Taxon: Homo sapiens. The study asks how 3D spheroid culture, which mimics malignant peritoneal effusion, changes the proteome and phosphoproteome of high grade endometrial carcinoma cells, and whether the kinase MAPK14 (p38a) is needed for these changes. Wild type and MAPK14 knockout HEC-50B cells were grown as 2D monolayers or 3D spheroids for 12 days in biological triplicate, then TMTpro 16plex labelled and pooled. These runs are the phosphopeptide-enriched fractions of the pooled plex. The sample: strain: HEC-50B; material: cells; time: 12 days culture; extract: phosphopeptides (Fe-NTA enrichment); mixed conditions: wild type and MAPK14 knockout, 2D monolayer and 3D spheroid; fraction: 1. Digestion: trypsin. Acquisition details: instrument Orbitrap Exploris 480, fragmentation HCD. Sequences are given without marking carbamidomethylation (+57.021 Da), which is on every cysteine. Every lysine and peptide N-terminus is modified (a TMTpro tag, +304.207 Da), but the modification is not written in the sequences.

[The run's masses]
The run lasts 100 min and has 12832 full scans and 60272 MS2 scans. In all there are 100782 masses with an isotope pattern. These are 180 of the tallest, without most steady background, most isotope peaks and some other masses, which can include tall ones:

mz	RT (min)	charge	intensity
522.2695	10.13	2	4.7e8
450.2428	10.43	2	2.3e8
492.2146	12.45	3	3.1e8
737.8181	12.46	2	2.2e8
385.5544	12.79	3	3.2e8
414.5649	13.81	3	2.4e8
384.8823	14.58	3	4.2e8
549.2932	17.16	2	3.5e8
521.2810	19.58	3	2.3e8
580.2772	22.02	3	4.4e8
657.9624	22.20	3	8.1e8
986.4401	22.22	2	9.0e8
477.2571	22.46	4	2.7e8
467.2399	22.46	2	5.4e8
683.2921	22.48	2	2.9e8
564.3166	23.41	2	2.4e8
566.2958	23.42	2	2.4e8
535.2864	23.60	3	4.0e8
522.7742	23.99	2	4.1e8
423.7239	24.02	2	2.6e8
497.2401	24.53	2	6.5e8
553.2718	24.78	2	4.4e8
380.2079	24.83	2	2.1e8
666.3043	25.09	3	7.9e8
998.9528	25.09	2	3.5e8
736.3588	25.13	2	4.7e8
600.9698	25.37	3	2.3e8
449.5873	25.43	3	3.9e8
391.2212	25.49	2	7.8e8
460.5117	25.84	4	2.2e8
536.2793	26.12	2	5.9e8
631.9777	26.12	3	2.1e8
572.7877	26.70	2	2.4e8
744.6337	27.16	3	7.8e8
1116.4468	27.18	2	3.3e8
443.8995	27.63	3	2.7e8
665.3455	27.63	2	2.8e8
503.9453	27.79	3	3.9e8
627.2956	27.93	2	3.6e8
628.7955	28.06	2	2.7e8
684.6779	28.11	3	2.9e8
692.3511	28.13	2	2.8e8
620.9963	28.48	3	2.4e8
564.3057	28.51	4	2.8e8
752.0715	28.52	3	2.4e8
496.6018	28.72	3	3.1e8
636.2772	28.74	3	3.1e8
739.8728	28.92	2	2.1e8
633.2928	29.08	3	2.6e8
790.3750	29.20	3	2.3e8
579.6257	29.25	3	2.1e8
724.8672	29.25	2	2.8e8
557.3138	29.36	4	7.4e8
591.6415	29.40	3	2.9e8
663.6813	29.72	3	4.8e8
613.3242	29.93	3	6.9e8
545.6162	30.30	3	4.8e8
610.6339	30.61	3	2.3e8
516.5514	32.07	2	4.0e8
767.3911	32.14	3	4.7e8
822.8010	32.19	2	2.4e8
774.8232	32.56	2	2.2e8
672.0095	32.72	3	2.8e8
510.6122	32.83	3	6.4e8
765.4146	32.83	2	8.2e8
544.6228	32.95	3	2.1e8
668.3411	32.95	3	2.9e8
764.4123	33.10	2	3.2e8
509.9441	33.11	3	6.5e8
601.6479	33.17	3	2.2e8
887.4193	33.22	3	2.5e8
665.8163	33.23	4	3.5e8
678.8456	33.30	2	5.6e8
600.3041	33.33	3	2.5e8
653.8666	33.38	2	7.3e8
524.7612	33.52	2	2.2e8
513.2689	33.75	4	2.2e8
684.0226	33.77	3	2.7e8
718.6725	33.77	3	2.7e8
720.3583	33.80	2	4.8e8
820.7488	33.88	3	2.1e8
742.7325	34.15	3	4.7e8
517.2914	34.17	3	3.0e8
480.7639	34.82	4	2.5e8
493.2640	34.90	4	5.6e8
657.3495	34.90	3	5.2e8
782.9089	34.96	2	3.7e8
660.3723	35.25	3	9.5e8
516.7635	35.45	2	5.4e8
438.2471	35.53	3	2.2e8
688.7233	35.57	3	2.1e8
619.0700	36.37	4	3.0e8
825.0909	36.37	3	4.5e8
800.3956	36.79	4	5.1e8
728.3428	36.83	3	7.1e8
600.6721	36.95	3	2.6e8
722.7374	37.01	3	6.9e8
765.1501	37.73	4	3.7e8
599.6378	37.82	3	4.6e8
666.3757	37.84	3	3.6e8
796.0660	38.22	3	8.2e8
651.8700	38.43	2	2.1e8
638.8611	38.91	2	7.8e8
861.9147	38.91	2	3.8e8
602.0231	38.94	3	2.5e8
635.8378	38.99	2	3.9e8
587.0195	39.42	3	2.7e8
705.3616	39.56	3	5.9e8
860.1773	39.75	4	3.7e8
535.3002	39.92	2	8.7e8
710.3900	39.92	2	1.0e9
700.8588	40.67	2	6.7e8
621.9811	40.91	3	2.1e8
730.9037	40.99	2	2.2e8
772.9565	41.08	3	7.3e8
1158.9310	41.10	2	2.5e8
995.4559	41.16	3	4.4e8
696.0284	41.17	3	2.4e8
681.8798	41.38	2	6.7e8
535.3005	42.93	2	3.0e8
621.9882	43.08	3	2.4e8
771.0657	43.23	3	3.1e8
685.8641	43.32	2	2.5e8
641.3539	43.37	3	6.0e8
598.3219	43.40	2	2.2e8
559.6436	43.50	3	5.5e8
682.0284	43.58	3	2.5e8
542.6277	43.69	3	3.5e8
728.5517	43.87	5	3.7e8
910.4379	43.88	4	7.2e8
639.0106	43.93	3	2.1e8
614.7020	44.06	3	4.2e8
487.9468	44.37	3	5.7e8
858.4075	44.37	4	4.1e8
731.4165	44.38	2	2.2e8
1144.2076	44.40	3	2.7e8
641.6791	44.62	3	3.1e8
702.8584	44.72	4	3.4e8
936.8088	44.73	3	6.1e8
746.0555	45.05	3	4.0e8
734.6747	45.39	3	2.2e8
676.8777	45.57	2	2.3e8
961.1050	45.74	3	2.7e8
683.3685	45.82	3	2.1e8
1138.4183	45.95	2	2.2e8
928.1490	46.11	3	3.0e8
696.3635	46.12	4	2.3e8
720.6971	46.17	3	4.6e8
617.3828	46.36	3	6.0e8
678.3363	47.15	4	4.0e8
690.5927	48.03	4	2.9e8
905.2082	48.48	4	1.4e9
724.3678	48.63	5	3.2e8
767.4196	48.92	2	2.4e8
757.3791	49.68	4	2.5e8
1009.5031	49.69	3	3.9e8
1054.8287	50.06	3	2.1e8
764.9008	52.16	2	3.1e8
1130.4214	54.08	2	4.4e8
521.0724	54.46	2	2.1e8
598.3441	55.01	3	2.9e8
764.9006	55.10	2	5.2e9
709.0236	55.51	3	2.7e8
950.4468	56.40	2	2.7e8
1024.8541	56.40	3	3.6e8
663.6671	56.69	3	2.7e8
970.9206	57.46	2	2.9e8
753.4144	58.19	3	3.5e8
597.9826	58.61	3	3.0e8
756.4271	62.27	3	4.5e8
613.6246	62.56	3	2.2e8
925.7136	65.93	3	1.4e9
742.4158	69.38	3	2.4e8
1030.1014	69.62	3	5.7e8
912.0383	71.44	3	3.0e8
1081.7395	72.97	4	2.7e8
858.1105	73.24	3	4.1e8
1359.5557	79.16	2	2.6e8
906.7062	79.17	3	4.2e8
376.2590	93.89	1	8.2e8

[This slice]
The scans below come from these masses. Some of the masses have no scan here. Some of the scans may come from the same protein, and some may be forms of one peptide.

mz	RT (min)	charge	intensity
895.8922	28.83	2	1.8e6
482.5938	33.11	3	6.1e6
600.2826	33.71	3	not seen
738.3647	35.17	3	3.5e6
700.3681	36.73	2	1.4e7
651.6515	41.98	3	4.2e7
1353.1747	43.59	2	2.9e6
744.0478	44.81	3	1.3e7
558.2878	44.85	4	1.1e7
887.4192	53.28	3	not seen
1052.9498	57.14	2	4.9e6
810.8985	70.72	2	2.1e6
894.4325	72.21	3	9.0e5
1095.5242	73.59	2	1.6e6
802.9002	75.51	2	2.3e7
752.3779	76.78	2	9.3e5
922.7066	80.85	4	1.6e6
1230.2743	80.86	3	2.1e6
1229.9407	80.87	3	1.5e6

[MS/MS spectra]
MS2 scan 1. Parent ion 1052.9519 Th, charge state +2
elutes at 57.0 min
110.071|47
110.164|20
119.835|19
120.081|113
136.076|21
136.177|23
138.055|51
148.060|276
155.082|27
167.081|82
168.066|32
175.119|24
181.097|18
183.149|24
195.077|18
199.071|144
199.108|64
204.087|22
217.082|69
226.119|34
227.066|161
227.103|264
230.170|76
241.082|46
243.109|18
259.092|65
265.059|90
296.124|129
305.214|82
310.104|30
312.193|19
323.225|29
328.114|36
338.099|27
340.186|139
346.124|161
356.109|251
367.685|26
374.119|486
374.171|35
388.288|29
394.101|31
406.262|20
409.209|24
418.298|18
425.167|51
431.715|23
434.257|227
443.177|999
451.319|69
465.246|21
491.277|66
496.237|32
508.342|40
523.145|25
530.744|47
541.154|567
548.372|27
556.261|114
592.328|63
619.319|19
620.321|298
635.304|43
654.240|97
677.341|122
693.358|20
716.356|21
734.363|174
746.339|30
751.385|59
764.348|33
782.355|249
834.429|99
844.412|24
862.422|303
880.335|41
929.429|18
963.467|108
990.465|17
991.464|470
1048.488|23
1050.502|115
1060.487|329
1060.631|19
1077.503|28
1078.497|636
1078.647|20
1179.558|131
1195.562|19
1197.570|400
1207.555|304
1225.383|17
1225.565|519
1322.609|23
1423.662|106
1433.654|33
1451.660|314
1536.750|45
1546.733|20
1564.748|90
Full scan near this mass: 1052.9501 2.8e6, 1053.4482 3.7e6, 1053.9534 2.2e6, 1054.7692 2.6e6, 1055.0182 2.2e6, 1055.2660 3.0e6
Peptide call: EGEGGQESFPELPS(ph)EE
ID confidence: 99%
Other contenders: -
Source protein: Protein Niban 1 (NIBAN1, Q9BZQ8)
Peak labels: 148.060 = y1, 541.154 = y4, 654.240 = y5, 880.335 = y7, 434.257 = b1, 491.277 = b2, 620.321 = b3, 677.341 = b4, 734.363 = b5, 862.422 = b6, 991.464 = b7, 1078.497 = b8, 1225.565 = b9, 1322.609 = b10, 1451.660 = b11, 1564.748 = b12, 259.092 = y2-H2O, 346.124 = y3-H3PO4, 443.177 = y4-H3PO4, 523.145 = y4-H2O, 556.261 = y5-H3PO4, 782.355 = y7-H3PO4, 929.429 = y8-H3PO4, 716.356 = b5-H2O, 844.412 = b6-H2O, 1060.487 = b8-H2O, 1207.555 = b9-H2O, 1433.654 = b11-H2O, 1546.733 = b12-H2O, 406.262 = a1, 592.328 = a3, 834.429 = a6, 963.467 = a7, 1050.502 = a8, 1197.570 = a9, 1423.662 = a11, 1536.750 = a12, 199.071 = internal ES-H2O, 199.108 = internal PE-CO, 217.082 = internal ES, 227.103 = internal PE, 243.109 = internal GGQ, 265.059 = internal PS(ph), 340.186 = internal PEL, 374.171 = internal FPE, 394.101 = internal PS(ph)E, 120.081 = immonium F, 305.214 = intact tag

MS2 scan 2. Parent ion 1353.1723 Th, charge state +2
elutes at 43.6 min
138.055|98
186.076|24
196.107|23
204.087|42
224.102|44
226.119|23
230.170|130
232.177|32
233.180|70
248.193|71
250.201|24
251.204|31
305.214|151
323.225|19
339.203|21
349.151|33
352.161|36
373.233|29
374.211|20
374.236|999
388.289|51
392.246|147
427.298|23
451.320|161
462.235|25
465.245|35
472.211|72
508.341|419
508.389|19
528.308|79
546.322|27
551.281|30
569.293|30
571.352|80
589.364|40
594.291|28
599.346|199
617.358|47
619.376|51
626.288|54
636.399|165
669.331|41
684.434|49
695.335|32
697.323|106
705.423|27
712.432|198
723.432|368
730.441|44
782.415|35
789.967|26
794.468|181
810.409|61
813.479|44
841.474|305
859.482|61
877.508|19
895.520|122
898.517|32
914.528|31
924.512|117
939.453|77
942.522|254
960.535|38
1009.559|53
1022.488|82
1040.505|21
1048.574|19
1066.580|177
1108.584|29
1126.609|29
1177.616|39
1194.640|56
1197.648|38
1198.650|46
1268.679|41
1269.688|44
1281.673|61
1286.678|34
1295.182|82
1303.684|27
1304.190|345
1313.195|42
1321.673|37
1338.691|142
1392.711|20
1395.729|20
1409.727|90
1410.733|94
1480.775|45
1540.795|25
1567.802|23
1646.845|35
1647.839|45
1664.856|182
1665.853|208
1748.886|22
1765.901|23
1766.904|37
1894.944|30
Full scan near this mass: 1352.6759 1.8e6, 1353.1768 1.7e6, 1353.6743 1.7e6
Peptide call: S(ph)PGALETPSAAGSQGNTASQGK isolated at M+1
ID confidence: 99%
Other contenders: -
Source protein: PALM2-AKAP2 fusion protein (PALM2AKAP2, Q9Y2D5)
Peak labels: 451.320 = y1, 508.341 = y2, 636.399 = y3, 723.432 = y4, 794.468 = y5, 895.520 = y6, 1009.559 = y7, 1066.580 = y8, 1194.640 = y9, 1281.673 = y10, 1338.691 = y11, 1409.727 = y12, 1480.775 = y13, 1567.802 = y14, 1664.856 = y15, 1765.901 = y16, 1894.944 = y17, 472.211 = b1, 626.288 = b3, 697.323 = b4, 810.409 = b5, 939.453 = b6, 1040.505 = b7, 619.376 = y3-NH3, 705.423 = y4-H2O, 877.508 = y6-H2O, 1048.574 = y8-H2O, 1177.616 = y9-NH3, 1321.673 = y11-NH3, 1392.711 = y12-NH3, 1646.845 = y15-H2O, 1647.839 = y15-NH3, 1748.886 = y16-NH3, 528.308 = b3-H3PO4, 599.346 = b4-H3PO4, 712.432 = b5-H3PO4, 841.474 = b6-H3PO4, 942.522 = b7-H3PO4, 1022.488 = b7-H2O, 1126.609 = b9-H3PO4, 1197.648 = b10-H3PO4, 1268.679 = b11-H3PO4, 1540.795 = b14-H3PO4, 669.331 = a4, 782.415 = a5, 1303.684 = prec-H3PO4^2, 226.119 = internal PGA, 339.203 = internal PGAL, 569.293 = internal PGALET, 305.214 = intact tag, 1198.650 = b10-H3PO4 iso1, 1269.688 = b11-H3PO4 iso1, 1304.190 = prec-H3PO4^2 iso1, 1410.733 = y12 iso1, 1665.853 = y15 iso1, 1766.904 = y16 iso1

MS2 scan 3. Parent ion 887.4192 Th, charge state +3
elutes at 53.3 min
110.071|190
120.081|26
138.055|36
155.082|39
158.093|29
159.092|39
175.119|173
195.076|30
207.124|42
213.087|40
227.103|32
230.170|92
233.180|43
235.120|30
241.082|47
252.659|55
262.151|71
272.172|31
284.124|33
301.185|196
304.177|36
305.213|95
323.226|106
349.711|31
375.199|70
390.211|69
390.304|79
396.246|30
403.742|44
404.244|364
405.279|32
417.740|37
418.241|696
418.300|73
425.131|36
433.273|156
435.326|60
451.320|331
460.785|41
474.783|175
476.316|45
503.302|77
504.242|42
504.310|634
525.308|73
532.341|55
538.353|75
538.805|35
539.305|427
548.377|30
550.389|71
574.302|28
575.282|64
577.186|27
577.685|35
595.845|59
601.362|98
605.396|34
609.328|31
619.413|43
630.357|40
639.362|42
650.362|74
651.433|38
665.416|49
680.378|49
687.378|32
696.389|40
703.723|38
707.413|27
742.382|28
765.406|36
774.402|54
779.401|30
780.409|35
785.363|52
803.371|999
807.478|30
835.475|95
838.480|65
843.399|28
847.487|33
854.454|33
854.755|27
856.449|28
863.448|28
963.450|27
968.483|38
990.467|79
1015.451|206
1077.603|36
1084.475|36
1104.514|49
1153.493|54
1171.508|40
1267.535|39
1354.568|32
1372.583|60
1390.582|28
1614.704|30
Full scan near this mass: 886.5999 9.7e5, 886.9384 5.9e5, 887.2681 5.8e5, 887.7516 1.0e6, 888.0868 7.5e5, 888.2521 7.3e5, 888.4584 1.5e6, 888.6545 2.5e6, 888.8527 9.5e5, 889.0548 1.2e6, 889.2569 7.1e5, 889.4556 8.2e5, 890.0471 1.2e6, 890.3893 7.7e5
Peptide call: QAPPHIELSNSS(ph)PDPMAEAER
ID confidence: 85%
Other contenders: QAPPHIELSNS(ph)SPDPMAEAER, probability 10%; QAPPHIELS(ph)NSSPDPMAEAER, probability 5%
Too few site-determining ions to place the modification firmly.
Source protein: PALM2-AKAP2 fusion protein (PALM2AKAP2, Q9Y2D5)
Peak labels (best match): 175.119 = y1, 375.199 = y3, 504.242 = y4, 575.282 = y5, 803.371 = y7, 1015.451 = y9, 433.273 = b1, 504.310 = b2, 601.362 = b3, 835.475 = b5, 418.241 = b5^2, 474.783 = b6^2, 1077.603 = b7, 539.305 = b7^2, 595.845 = b8^2, 639.362 = b9^2, 696.389 = b10^2, 158.093 = y1-NH3, 785.363 = y7-H2O, 1084.475 = y10-H3PO4, 1171.508 = y11-H3PO4, 1372.583 = y13-H3PO4, 1614.704 = y15-H3PO4, 630.357 = b9-H2O^2, 687.378 = b10-H2O^2, 405.279 = a1, 476.316 = a2, 807.478 = a5, 854.755 = prec-H3PO4^3, 207.124 = internal PH-CO, 213.087 = internal PD, 235.120 = internal PH, 574.302 = internal PPHIE, 110.071 = immonium H, 305.213 = intact tag

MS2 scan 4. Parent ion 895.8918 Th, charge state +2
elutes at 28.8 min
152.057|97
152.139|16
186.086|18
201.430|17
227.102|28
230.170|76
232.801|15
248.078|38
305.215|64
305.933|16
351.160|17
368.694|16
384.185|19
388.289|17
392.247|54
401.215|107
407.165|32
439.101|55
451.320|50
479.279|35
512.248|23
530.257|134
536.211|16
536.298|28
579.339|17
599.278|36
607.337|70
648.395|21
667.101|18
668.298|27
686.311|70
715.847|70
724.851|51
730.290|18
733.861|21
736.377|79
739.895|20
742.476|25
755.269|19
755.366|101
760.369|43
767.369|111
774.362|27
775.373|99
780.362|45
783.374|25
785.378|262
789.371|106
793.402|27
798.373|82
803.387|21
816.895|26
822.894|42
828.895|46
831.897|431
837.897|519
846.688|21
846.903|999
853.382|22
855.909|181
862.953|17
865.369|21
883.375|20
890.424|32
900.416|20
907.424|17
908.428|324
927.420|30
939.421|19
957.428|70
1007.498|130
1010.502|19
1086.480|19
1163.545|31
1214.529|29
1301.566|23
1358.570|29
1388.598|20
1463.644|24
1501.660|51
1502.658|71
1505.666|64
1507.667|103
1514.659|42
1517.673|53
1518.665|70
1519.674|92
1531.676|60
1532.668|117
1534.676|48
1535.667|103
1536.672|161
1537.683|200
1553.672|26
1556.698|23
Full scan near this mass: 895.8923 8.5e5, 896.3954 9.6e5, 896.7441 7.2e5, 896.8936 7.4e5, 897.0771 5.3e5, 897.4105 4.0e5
Peptide call: SSGAEGDVSS(ph)EREP
ID confidence: 90%
Other contenders: SSGAEGDVS(ph)SEREP, probability 10%
Too few site-determining ions to place the modification firmly.
Source protein: D-aminoacyl-tRNA deacylase 1 (DTD1, Q8TEA8)
Peak labels (best match): 401.215 = y3, 530.257 = y4, 392.247 = b1, 479.279 = b2, 536.298 = b3, 607.337 = b4, 736.377 = b5, 793.402 = b6, 908.428 = b7, 1007.498 = b8, 227.102 = y2-H2O, 384.185 = y3-NH3, 512.248 = y4-H2O, 599.278 = y5-H3PO4, 686.311 = y6-H3PO4, 785.378 = y7-H3PO4, 957.428 = y9-H3PO4, 1086.480 = y10-H3PO4, 1214.529 = y12-H3PO4, 1301.566 = y13-H3PO4, 890.424 = b7-H2O, 1163.545 = b10-H3PO4, 724.851 = b12-H3PO4^2, 789.371 = b13-H3PO4^2, 579.339 = a4, 846.903 = prec-H3PO4^2, 305.215 = intact tag

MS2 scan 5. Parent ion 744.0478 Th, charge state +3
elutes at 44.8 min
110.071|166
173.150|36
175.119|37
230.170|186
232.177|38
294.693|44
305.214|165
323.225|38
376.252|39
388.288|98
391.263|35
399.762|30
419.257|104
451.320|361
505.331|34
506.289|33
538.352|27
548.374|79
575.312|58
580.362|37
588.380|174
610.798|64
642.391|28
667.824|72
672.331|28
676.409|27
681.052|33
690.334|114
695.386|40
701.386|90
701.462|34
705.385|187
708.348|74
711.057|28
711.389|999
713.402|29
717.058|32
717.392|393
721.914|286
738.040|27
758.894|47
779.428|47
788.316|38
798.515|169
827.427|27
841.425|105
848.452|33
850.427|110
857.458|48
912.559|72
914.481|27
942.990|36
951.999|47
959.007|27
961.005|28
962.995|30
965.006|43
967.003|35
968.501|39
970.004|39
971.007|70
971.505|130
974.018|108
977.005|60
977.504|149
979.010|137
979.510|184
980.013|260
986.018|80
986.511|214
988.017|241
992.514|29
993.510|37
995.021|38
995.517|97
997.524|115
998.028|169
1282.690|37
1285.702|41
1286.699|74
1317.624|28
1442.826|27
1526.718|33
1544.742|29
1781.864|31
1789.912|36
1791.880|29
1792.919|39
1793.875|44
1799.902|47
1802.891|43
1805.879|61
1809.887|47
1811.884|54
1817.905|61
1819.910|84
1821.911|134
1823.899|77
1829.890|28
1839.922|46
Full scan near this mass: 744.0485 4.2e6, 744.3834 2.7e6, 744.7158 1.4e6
Peptide call: NSS(ph)DTCLRNPLHK
ID confidence: 95%
Other contenders: -
Source protein: TBC1 domain family member 22B (TBC1D22B, Q9NU19)
Peak labels: 451.320 = y1, 588.380 = y2, 294.693 = y2^2, 701.462 = y3, 798.515 = y4, 399.762 = y4^2, 912.559 = y5, 1442.826 = y9, 721.914 = y9^2, 779.428 = y10^2, 1811.884 = y12, 419.257 = b1, 506.289 = b2, 788.316 = b4, 713.402 = y9-NH3^2, 1793.875 = y12-H2O, 857.458 = y12-H3PO4^2, 575.312 = b3-H3PO4, 690.334 = b4-H3PO4, 667.824 = b9-H3PO4^2, 841.425 = b12-H3PO4^2, 391.263 = a1, 711.389 = prec-H3PO4^3, 738.040 = prec-H2O^3, 110.071 = immonium H, 305.214 = intact tag

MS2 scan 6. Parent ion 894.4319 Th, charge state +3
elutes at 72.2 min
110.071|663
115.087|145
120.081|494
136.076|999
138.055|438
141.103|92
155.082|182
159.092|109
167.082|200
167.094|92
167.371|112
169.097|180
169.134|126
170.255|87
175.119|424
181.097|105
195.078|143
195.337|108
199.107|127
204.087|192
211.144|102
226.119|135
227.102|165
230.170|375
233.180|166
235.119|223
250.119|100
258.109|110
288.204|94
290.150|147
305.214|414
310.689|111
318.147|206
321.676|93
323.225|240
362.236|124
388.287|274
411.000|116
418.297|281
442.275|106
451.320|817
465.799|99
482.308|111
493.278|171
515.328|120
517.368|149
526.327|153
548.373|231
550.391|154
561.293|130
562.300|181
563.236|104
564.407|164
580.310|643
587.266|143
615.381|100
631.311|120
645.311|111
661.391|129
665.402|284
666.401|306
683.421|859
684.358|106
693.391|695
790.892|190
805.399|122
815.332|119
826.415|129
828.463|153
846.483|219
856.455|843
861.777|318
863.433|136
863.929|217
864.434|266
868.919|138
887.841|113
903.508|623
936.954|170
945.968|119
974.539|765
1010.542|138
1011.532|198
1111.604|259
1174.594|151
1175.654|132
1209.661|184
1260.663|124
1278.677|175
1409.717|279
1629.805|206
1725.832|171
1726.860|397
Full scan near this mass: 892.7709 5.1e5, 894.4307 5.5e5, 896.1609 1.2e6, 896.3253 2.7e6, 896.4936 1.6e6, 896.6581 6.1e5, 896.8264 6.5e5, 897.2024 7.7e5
Peptide call: GMSIYPGYMS(ph)PHAGYPAGGLLR isolated at M+2
ID confidence: 98%
Other contenders: -
Source protein: Helicase ARIP4 (RAD54L2, Q9Y4B4)
Peak labels: 175.119 = y1, 288.204 = y2, 515.328 = y5, 683.421 = y7, 846.483 = y8, 903.508 = y9, 974.539 = y10, 1111.604 = y11, 362.236 = b1, 493.278 = b2, 580.310 = b3, 693.391 = b4, 856.455 = b5, 1010.542 = b7, 666.401 = y7-NH3, 863.433 = y17-H3PO4^2, 562.300 = b3-H2O, 665.402 = a4, 828.463 = a5, 226.119 = internal PAG, 318.147 = internal YPG, 110.071 = immonium H, 136.076 = immonium Y, 305.214 = intact tag, 863.929 = y17-H3PO4^2 iso1, 864.434 = y17-H3PO4^2 iso2

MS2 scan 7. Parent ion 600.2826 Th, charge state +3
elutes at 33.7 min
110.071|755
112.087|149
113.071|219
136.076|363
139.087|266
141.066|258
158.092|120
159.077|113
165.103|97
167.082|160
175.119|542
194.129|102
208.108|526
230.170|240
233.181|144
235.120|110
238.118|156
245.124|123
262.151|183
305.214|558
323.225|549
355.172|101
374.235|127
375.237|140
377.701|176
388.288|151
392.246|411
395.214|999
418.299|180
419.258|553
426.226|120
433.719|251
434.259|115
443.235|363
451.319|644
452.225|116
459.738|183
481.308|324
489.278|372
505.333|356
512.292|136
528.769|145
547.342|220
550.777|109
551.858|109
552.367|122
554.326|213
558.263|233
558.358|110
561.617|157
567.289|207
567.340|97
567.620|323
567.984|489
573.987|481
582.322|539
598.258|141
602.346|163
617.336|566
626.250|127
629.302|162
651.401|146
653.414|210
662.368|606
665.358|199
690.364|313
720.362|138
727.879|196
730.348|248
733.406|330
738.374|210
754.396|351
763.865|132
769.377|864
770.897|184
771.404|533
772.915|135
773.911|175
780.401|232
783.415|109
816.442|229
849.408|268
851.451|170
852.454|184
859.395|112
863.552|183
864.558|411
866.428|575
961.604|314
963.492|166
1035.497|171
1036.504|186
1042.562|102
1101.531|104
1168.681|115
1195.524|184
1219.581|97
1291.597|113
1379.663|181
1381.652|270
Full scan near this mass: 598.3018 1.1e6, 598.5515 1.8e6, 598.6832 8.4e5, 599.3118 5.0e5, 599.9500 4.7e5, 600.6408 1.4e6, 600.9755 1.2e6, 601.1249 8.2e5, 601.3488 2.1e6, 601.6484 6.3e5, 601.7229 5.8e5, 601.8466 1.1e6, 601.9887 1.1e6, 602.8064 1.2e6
Peptide call: NYSS(ph)PPPCHLSR
ID confidence: 75%
Other contenders: NYS(ph)SPPPCHLSR, probability 20%
Too few site-determining ions to place the modification firmly.
Source protein: Transcriptional repressor NF-X1 (NFX1, Q12986)
Peak labels (best match): 175.119 = y1, 262.151 = y2, 375.237 = y3, 512.292 = y4, 769.377 = y6, 866.428 = y7, 433.719 = y7^2, 963.492 = y8, 419.258 = b1, 582.322 = b2, 158.092 = y1-NH3, 245.124 = y2-NH3, 849.408 = y7-NH3, 738.374 = b4-H3PO4, 720.362 = b10-H3PO4^2, 554.326 = a2, 567.620 = prec-H3PO4^3, 110.071 = immonium H, 112.087 = immonium R-NH3, 136.076 = immonium Y, 305.214 = intact tag

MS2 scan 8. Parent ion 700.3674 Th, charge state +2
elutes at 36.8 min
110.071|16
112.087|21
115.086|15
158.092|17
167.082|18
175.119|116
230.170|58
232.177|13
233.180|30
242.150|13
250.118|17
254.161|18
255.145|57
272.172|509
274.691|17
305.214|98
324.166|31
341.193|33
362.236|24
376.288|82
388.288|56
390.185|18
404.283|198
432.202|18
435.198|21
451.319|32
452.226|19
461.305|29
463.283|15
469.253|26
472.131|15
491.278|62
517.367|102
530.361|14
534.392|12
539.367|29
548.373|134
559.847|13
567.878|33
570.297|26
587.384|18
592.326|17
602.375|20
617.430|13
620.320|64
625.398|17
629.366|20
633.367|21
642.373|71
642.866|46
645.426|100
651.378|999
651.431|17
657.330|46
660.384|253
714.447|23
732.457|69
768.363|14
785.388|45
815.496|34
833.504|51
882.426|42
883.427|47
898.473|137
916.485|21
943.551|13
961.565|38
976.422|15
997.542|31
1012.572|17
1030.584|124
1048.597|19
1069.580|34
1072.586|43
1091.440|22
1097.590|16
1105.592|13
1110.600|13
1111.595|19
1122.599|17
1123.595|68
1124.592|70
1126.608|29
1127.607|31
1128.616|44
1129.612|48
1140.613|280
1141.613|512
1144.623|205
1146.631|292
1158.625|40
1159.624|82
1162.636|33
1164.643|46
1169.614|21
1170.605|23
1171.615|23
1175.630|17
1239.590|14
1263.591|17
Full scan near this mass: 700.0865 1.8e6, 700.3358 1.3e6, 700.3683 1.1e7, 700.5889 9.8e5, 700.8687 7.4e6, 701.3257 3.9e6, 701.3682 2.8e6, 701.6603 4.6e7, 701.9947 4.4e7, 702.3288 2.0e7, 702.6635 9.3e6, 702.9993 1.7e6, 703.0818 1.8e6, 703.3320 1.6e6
Peptide call: VLQSTQS(ph)PR
ID confidence: 99%
Other contenders: -
Source protein: PALM2-AKAP2 fusion protein (PALM2AKAP2, Q9Y2D5)
Peak labels: 175.119 = y1, 272.172 = y2, 404.283 = b1, 517.367 = b2, 645.426 = b3, 732.457 = b4, 833.504 = b5, 961.565 = b6, 158.092 = y1-NH3, 254.161 = y2-H2O, 255.145 = y2-NH3, 341.193 = y3-H3PO4, 469.253 = y4-H3PO4, 570.297 = y5-H3PO4, 657.330 = y6-H3PO4, 785.388 = y7-H3PO4, 898.473 = y8-H3PO4, 714.447 = b4-H2O, 815.496 = b5-H2O, 943.551 = b6-H2O, 1030.584 = b7-H3PO4, 376.288 = a1, 617.430 = a3, 651.378 = prec-H3PO4^2, 242.150 = internal LQ, 112.087 = immonium R-NH3, 305.214 = intact tag

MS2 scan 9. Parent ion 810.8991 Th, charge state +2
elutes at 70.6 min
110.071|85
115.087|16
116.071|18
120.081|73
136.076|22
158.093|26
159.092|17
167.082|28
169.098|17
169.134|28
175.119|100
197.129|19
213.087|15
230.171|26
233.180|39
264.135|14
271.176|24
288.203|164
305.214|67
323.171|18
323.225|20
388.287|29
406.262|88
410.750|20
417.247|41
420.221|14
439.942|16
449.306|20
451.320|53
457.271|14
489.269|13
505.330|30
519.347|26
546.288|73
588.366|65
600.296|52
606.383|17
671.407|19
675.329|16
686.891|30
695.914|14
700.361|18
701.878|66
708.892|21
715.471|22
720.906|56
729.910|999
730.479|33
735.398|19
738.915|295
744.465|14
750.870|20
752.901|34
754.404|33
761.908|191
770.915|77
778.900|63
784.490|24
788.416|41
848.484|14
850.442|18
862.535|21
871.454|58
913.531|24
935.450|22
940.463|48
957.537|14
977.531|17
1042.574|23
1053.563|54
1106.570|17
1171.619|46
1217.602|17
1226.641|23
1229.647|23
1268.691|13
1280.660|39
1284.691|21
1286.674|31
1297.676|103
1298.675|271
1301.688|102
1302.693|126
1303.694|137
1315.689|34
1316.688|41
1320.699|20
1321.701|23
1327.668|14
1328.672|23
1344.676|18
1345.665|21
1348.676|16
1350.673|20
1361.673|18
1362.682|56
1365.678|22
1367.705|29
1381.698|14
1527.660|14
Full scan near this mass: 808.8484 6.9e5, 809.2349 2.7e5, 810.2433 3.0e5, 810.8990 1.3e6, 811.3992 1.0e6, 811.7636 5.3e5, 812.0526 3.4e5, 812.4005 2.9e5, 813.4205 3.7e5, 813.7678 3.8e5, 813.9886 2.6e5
Peptide call: TLS(ph)M(ox)IEEEIR
ID confidence: 99%
Other contenders: -
Source protein: PALM2-AKAP2 fusion protein (PALM2AKAP2, Q9Y2D5)
Peak labels: 175.119 = y1, 288.203 = y2, 417.247 = y3, 546.288 = y4, 675.329 = y5, 788.416 = y6, 935.450 = y7, 406.262 = b1, 519.347 = b2, 158.093 = y1-NH3, 271.176 = y2-NH3, 871.454 = y7-CH4SO, 588.366 = b3-H3PO4, 735.398 = b4-H3PO4, 848.484 = b5-H3PO4, 977.531 = b6-H3PO4, 1106.570 = b7-H3PO4, 761.908 = prec-H3PO4^2, 778.900 = prec-CH4SO^2, 305.214 = intact tag

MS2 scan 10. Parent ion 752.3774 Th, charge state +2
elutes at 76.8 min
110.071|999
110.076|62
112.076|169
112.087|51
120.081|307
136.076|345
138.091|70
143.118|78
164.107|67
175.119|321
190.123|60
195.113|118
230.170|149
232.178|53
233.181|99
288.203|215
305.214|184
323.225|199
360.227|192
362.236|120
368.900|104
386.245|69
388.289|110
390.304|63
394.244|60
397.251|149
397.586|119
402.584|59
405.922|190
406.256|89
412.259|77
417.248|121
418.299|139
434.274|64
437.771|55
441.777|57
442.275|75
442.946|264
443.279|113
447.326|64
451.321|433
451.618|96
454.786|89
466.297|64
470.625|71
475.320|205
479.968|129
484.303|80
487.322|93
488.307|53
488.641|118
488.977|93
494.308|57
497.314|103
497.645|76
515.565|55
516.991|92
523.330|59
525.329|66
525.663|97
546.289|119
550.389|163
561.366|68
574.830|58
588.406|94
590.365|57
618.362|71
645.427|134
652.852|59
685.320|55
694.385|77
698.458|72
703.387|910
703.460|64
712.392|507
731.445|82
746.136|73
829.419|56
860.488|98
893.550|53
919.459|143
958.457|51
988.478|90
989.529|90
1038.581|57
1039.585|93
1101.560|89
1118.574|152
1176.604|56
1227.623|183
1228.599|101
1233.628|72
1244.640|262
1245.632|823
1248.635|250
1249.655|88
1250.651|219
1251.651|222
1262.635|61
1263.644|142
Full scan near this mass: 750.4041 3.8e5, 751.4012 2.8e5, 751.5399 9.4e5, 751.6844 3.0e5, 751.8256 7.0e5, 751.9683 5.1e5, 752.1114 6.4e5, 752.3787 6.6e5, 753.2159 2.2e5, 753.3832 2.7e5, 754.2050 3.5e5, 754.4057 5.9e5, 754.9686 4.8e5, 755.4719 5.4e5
Against scan 9, the neutral mass is about 117.04 Da lighter. Recurring here: that scan's y1, y2, y3 and y4.
Peptide call: LS(ph)MIEEEIR
ID confidence: 99%
Other contenders: -
Source protein: PALM2-AKAP2 fusion protein (PALM2AKAP2, Q9Y2D5)
Peak labels: 175.119 = y1, 288.203 = y2, 417.248 = y3, 546.289 = y4, 919.459 = y7, 418.299 = b1, 829.419 = b4, 958.457 = b5, 988.478 = y8-H3PO4, 487.322 = b2-H3PO4, 618.362 = b3-H3PO4, 731.445 = b4-H3PO4, 860.488 = b5-H3PO4, 989.529 = b6-H3PO4, 1118.574 = b7-H3PO4, 390.304 = a1, 703.387 = prec-H3PO4^2, 112.087 = immonium R-NH3, 305.214 = intact tag

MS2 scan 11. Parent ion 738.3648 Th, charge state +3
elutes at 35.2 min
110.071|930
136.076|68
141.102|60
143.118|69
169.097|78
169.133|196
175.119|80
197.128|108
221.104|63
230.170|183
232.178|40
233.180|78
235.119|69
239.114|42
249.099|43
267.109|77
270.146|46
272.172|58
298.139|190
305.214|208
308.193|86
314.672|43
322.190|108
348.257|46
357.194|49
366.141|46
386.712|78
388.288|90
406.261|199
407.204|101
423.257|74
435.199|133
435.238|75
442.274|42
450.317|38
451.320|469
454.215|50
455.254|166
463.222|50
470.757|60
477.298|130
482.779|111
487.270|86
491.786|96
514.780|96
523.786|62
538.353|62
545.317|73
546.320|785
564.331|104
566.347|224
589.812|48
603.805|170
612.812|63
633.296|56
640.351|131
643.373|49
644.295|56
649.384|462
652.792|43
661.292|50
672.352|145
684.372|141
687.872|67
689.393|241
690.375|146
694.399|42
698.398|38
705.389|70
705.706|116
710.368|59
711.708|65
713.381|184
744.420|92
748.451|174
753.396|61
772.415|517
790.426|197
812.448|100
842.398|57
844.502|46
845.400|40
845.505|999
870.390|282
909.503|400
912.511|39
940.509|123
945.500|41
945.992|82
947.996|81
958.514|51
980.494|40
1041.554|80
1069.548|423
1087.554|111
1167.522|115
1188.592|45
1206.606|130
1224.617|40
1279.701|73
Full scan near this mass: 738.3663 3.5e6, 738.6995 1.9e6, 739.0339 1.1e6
Peptide call: not identified

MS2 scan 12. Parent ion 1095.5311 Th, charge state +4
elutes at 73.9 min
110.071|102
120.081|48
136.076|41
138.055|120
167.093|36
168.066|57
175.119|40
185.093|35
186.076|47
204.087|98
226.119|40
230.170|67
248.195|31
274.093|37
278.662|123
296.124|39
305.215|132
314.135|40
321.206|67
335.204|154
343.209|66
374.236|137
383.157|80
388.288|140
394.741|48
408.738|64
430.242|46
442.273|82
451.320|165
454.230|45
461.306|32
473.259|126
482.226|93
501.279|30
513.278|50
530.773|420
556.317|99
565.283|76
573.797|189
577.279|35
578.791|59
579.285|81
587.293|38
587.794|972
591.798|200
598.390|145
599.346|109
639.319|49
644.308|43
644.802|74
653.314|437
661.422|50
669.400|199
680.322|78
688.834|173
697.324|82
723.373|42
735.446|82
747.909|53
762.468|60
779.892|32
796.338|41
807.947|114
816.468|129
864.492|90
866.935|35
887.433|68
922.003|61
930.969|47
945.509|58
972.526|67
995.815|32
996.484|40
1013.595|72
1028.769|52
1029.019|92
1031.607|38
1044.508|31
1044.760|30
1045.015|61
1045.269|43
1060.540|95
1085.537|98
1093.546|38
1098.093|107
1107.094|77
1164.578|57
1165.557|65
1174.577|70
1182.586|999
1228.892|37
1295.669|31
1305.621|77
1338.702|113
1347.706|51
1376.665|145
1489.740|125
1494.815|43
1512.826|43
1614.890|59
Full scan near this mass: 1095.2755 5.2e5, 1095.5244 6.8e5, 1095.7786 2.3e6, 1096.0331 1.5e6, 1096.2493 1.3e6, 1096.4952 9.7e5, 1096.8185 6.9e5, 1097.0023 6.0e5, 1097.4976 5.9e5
Peptide call: HNLFEDNMALPS(ph)ESVS(ph)SLTDLKPPTGSNQASPAR
ID confidence: 25%
Other contenders: HNLFEDNMALPS(ph)ESVSS(ph)LTDLKPPTGSNQASPAR, probability 20%; HNLFEDNMALPSES(ph)VS(ph)SLTDLKPPTGSNQASPAR, probability 20%; HNLFEDNMALPSES(ph)VSS(ph)LTDLKPPTGSNQASPAR, probability 20%
Too few site-determining ions to place the modification firmly.
Source protein: Protein Niban 1 (NIBAN1, Q9BZQ8)
Peak labels (best match): 175.119 = y1, 343.209 = y3, 430.242 = y4, 501.279 = y5, 887.433 = y9, 1085.537 = y11, 1182.586 = y12, 591.798 = y12^2, 1614.890 = y13, 807.947 = y13^2, 864.492 = y14^2, 922.003 = y15^2, 972.526 = y16^2, 442.273 = b1, 556.317 = b2, 278.662 = b2^2, 669.400 = b3, 335.204 = b3^2, 816.468 = b4, 408.738 = b4^2, 945.509 = b5, 473.259 = b5^2, 1060.540 = b6, 530.773 = b6^2, 1174.577 = b7, 587.794 = b7^2, 1305.621 = b8, 653.314 = b8^2, 1376.665 = b9, 688.834 = b9^2, 1489.740 = b10, 1164.578 = y12-H2O, 1165.557 = y12-NH3, 1107.094 = y19-H3PO4^2, 578.791 = b7-H2O^2, 579.285 = b7-NH3^2, 644.308 = b8-H2O^2, 644.802 = b8-NH3^2, 680.322 = b9-NH3^2, 185.093 = internal SP, 661.422 = internal DLK, 762.468 = internal TDLK, 110.071 = immonium H, 120.081 = immonium F, 305.215 = intact tag

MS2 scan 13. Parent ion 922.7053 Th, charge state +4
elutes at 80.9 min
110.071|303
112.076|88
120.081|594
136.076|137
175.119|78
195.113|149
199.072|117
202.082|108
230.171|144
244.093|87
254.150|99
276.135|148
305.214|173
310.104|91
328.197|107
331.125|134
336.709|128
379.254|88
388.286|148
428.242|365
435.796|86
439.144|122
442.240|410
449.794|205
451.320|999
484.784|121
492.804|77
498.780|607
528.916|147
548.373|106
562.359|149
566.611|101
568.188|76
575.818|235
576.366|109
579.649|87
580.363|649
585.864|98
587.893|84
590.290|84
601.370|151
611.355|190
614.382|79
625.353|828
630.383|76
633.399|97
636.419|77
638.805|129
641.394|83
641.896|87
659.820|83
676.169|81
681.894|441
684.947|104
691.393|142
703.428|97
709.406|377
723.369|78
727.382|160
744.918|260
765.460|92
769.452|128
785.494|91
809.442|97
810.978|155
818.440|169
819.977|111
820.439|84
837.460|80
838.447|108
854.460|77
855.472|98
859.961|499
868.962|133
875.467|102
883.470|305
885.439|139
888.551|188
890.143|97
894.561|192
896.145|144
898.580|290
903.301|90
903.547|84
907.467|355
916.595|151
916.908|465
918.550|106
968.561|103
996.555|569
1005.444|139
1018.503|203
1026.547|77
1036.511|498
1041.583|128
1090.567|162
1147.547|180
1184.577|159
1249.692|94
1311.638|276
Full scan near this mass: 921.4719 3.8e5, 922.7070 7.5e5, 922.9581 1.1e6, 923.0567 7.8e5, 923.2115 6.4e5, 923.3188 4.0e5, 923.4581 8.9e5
Peptide call: RAS(ph)AILPGVLGSETLSNEVFQES(ph)EEEK
ID confidence: 99%
Other contenders: -
Source protein: Protein Niban 1 (NIBAN1, Q9BZQ8)
Peak labels: 451.320 = y1, 580.363 = y2, 709.406 = y3, 838.447 = y4, 1005.444 = y5, 883.470 = b5, 442.240 = b5^2, 996.555 = b6, 498.780 = b6^2, 575.818 = b8^2, 1249.692 = b9, 625.353 = b9^2, 681.894 = b10^2, 818.440 = b13^2, 868.962 = b14^2, 1090.567 = b18^2, 691.393 = y3-H2O, 820.439 = y4-H2O, 907.467 = y5-H3PO4, 1036.511 = y6-H3PO4, 1311.638 = y8-H3PO4, 601.370 = b3-H3PO4, 336.709 = b4-H3PO4^2, 785.494 = b5-H3PO4, 898.580 = b6-H3PO4, 449.794 = b6-H3PO4^2, 576.366 = b9-H3PO4^2, 744.918 = b12-H2O^2, 769.452 = b13-H3PO4^2, 809.442 = b13-H2O^2, 819.977 = b14-H3PO4^2, 859.961 = b14-H2O^2, 1041.583 = b18-H3PO4^2, 855.472 = a5, 968.561 = a6, 202.082 = internal SN, 244.093 = internal NE, 254.150 = internal PGV, 276.135 = internal FQ, 331.125 = internal SNE, 120.081 = immonium F, 305.214 = intact tag

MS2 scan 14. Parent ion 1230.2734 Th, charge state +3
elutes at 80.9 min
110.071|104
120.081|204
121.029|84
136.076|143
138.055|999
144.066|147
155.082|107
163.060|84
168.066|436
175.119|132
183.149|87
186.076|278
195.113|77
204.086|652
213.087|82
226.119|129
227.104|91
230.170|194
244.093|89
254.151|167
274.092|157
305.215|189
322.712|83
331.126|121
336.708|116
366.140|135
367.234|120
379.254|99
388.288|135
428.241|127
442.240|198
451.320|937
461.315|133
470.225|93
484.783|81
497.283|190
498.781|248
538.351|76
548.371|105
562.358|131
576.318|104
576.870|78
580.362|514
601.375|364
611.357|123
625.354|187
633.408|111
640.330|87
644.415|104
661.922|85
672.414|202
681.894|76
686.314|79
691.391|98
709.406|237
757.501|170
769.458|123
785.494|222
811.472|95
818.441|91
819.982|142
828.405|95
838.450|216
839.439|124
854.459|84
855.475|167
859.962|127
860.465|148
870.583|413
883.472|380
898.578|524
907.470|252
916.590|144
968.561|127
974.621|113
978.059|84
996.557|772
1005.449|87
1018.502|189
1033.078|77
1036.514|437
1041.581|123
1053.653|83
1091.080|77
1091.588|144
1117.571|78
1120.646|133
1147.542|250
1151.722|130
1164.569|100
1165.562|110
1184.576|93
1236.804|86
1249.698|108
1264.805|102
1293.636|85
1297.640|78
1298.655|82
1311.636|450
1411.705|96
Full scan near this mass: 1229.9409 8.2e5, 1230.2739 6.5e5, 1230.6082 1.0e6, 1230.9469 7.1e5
Peptide call: RAS(ph)AILPGVLGSETLSNEVFQES(ph)EEEK isolated at M+1
ID confidence: 98%
Other contenders: -
Source protein: Protein Niban 1 (NIBAN1, Q9BZQ8)
Peak labels: 451.320 = y1, 580.362 = y2, 709.406 = y3, 838.450 = y4, 1005.449 = y5, 461.315 = b1, 883.472 = b5, 442.240 = b5^2, 996.557 = b6, 498.781 = b6^2, 1249.698 = b9, 625.354 = b9^2, 681.894 = b10^2, 818.441 = b13^2, 691.391 = y3-H2O, 907.470 = y5-H3PO4, 1036.514 = y6-H3PO4, 1164.569 = y7-H3PO4, 1311.636 = y8-H3PO4, 1297.640 = y21-H3PO4^2, 601.375 = b3-H3PO4, 672.414 = b4-H3PO4, 336.708 = b4-H3PO4^2, 785.494 = b5-H3PO4, 898.578 = b6-H3PO4, 1151.722 = b9-H3PO4, 1264.805 = b10-H3PO4, 769.458 = b13-H3PO4^2, 819.982 = b14-H3PO4^2, 859.962 = b14-H2O^2, 1041.581 = b18-H3PO4^2, 855.475 = a5, 968.561 = a6, 155.082 = internal PG, 244.093 = internal NE, 254.151 = internal PGV, 331.126 = internal SNE, 367.234 = internal LPGV, 120.081 = immonium F, 305.215 = intact tag, 860.465 = b14-H2O^2 iso1, 1165.562 = y7-H3PO4 iso1

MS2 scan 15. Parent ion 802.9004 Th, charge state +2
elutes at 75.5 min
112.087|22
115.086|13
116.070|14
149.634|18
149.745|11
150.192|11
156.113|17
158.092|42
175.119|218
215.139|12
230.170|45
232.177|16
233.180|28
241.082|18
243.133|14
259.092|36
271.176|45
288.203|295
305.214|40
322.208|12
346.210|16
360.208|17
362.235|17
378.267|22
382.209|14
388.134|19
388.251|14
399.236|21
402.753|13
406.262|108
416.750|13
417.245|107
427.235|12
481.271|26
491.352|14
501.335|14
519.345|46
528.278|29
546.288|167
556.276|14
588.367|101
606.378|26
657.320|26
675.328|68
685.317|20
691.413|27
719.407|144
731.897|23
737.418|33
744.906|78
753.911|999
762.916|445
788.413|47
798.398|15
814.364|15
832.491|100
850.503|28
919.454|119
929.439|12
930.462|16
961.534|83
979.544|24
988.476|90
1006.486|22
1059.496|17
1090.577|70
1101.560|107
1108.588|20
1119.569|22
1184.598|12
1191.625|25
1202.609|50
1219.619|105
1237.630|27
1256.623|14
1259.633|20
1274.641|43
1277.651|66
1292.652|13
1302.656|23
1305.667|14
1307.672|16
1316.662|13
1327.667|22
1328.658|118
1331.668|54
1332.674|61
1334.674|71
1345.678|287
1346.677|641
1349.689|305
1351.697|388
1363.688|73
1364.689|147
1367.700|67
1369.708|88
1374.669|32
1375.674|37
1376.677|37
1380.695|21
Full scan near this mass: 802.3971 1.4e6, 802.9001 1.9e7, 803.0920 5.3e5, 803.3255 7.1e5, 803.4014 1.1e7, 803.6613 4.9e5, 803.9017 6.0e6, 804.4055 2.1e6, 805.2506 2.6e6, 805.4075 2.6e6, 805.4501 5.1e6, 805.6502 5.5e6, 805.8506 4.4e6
Compared with scan 9, the neutral mass is about 16.00 Da lighter. The peaks in common include scan 9's b1, b2, y1, y2, y3, y4, y5 and y6. Moved by the same mass: that scan's y7 to 919.454.
Peptide call: TLS(ph)MIEEEIR
ID confidence: 98%
Other contenders: -
Source protein: PALM2-AKAP2 fusion protein (PALM2AKAP2, Q9Y2D5)
Peak labels: 175.119 = y1, 288.203 = y2, 417.245 = y3, 546.288 = y4, 675.328 = y5, 788.413 = y6, 919.454 = y7, 406.262 = b1, 519.345 = b2, 930.462 = b5, 158.092 = y1-NH3, 271.176 = y2-NH3, 399.236 = y3-H2O, 528.278 = y4-H2O, 657.320 = y5-H2O, 988.476 = y8-H3PO4, 1101.560 = y9-H3PO4, 501.335 = b2-H2O, 588.367 = b3-H3PO4, 719.407 = b4-H3PO4, 832.491 = b5-H3PO4, 961.534 = b6-H3PO4, 1090.577 = b7-H3PO4, 1219.619 = b8-H3PO4, 378.267 = a1, 491.352 = a2, 753.911 = prec-H3PO4^2, 215.139 = internal IE-CO, 241.082 = internal EE-H2O, 243.133 = internal IE, 259.092 = internal EE, 388.134 = internal EEE, 112.087 = immonium R-NH3, 305.214 = intact tag

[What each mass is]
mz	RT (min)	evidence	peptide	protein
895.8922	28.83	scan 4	SSGAEGDVSS(ph)EREP (site uncertain)	DTD1
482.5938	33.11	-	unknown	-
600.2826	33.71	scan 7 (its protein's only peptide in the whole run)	NYSS(ph)PPPCHLSR (site uncertain)	NFX1 (rests on one peptide)
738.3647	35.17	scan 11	unknown	-
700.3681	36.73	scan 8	VLQSTQS(ph)PR	PALM2AKAP2
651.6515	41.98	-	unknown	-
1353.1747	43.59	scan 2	S(ph)PGALETPSAAGSQGNTASQGK isolated at M+1	PALM2AKAP2
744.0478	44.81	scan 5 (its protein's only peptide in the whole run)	NSS(ph)DTCLRNPLHK	TBC1D22B (rests on one peptide)
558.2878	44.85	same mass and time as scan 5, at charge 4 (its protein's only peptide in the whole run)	NSS(ph)DTCLRNPLHK	TBC1D22B (rests on one peptide)
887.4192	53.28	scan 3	QAPPHIELSNSS(ph)PDPMAEAER (site uncertain)	PALM2AKAP2
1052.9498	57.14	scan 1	EGEGGQESFPELPS(ph)EE	NIBAN1
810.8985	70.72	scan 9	TLS(ph)M(ox)IEEEIR	PALM2AKAP2
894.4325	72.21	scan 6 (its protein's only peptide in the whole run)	GMSIYPGYMS(ph)PHAGYPAGGLLR isolated at M+2	RAD54L2 (rests on one peptide)
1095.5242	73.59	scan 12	HNLFEDNMALPS(ph)ESVS(ph)SLTDLKPPTGSNQASPAR (site uncertain)	NIBAN1
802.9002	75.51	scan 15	TLS(ph)MIEEEIR	PALM2AKAP2
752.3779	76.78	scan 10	LS(ph)MIEEEIR	PALM2AKAP2
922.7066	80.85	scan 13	RAS(ph)AILPGVLGSETLSNEVFQES(ph)EEEK	NIBAN1
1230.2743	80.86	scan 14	RAS(ph)AILPGVLGSETLSNEVFQES(ph)EEEK isolated at M+1	NIBAN1
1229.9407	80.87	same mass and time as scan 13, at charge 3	RAS(ph)AILPGVLGSETLSNEVFQES(ph)EEEK	NIBAN1

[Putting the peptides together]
- Scans 1, 12, 13 and 14: 3 peptides of Protein Niban 1 (NIBAN1, Q9BZQ8). These scans cover residues 566-626 and 913-928 of its 928 residues.
- Scans 2, 3, 8, 9, 10 and 15: 5 peptides of PALM2-AKAP2 fusion protein (PALM2AKAP2, Q9Y2D5). These scans cover residues 341-361, 624-645, 949-958 and 973-981 of its 1103 residues.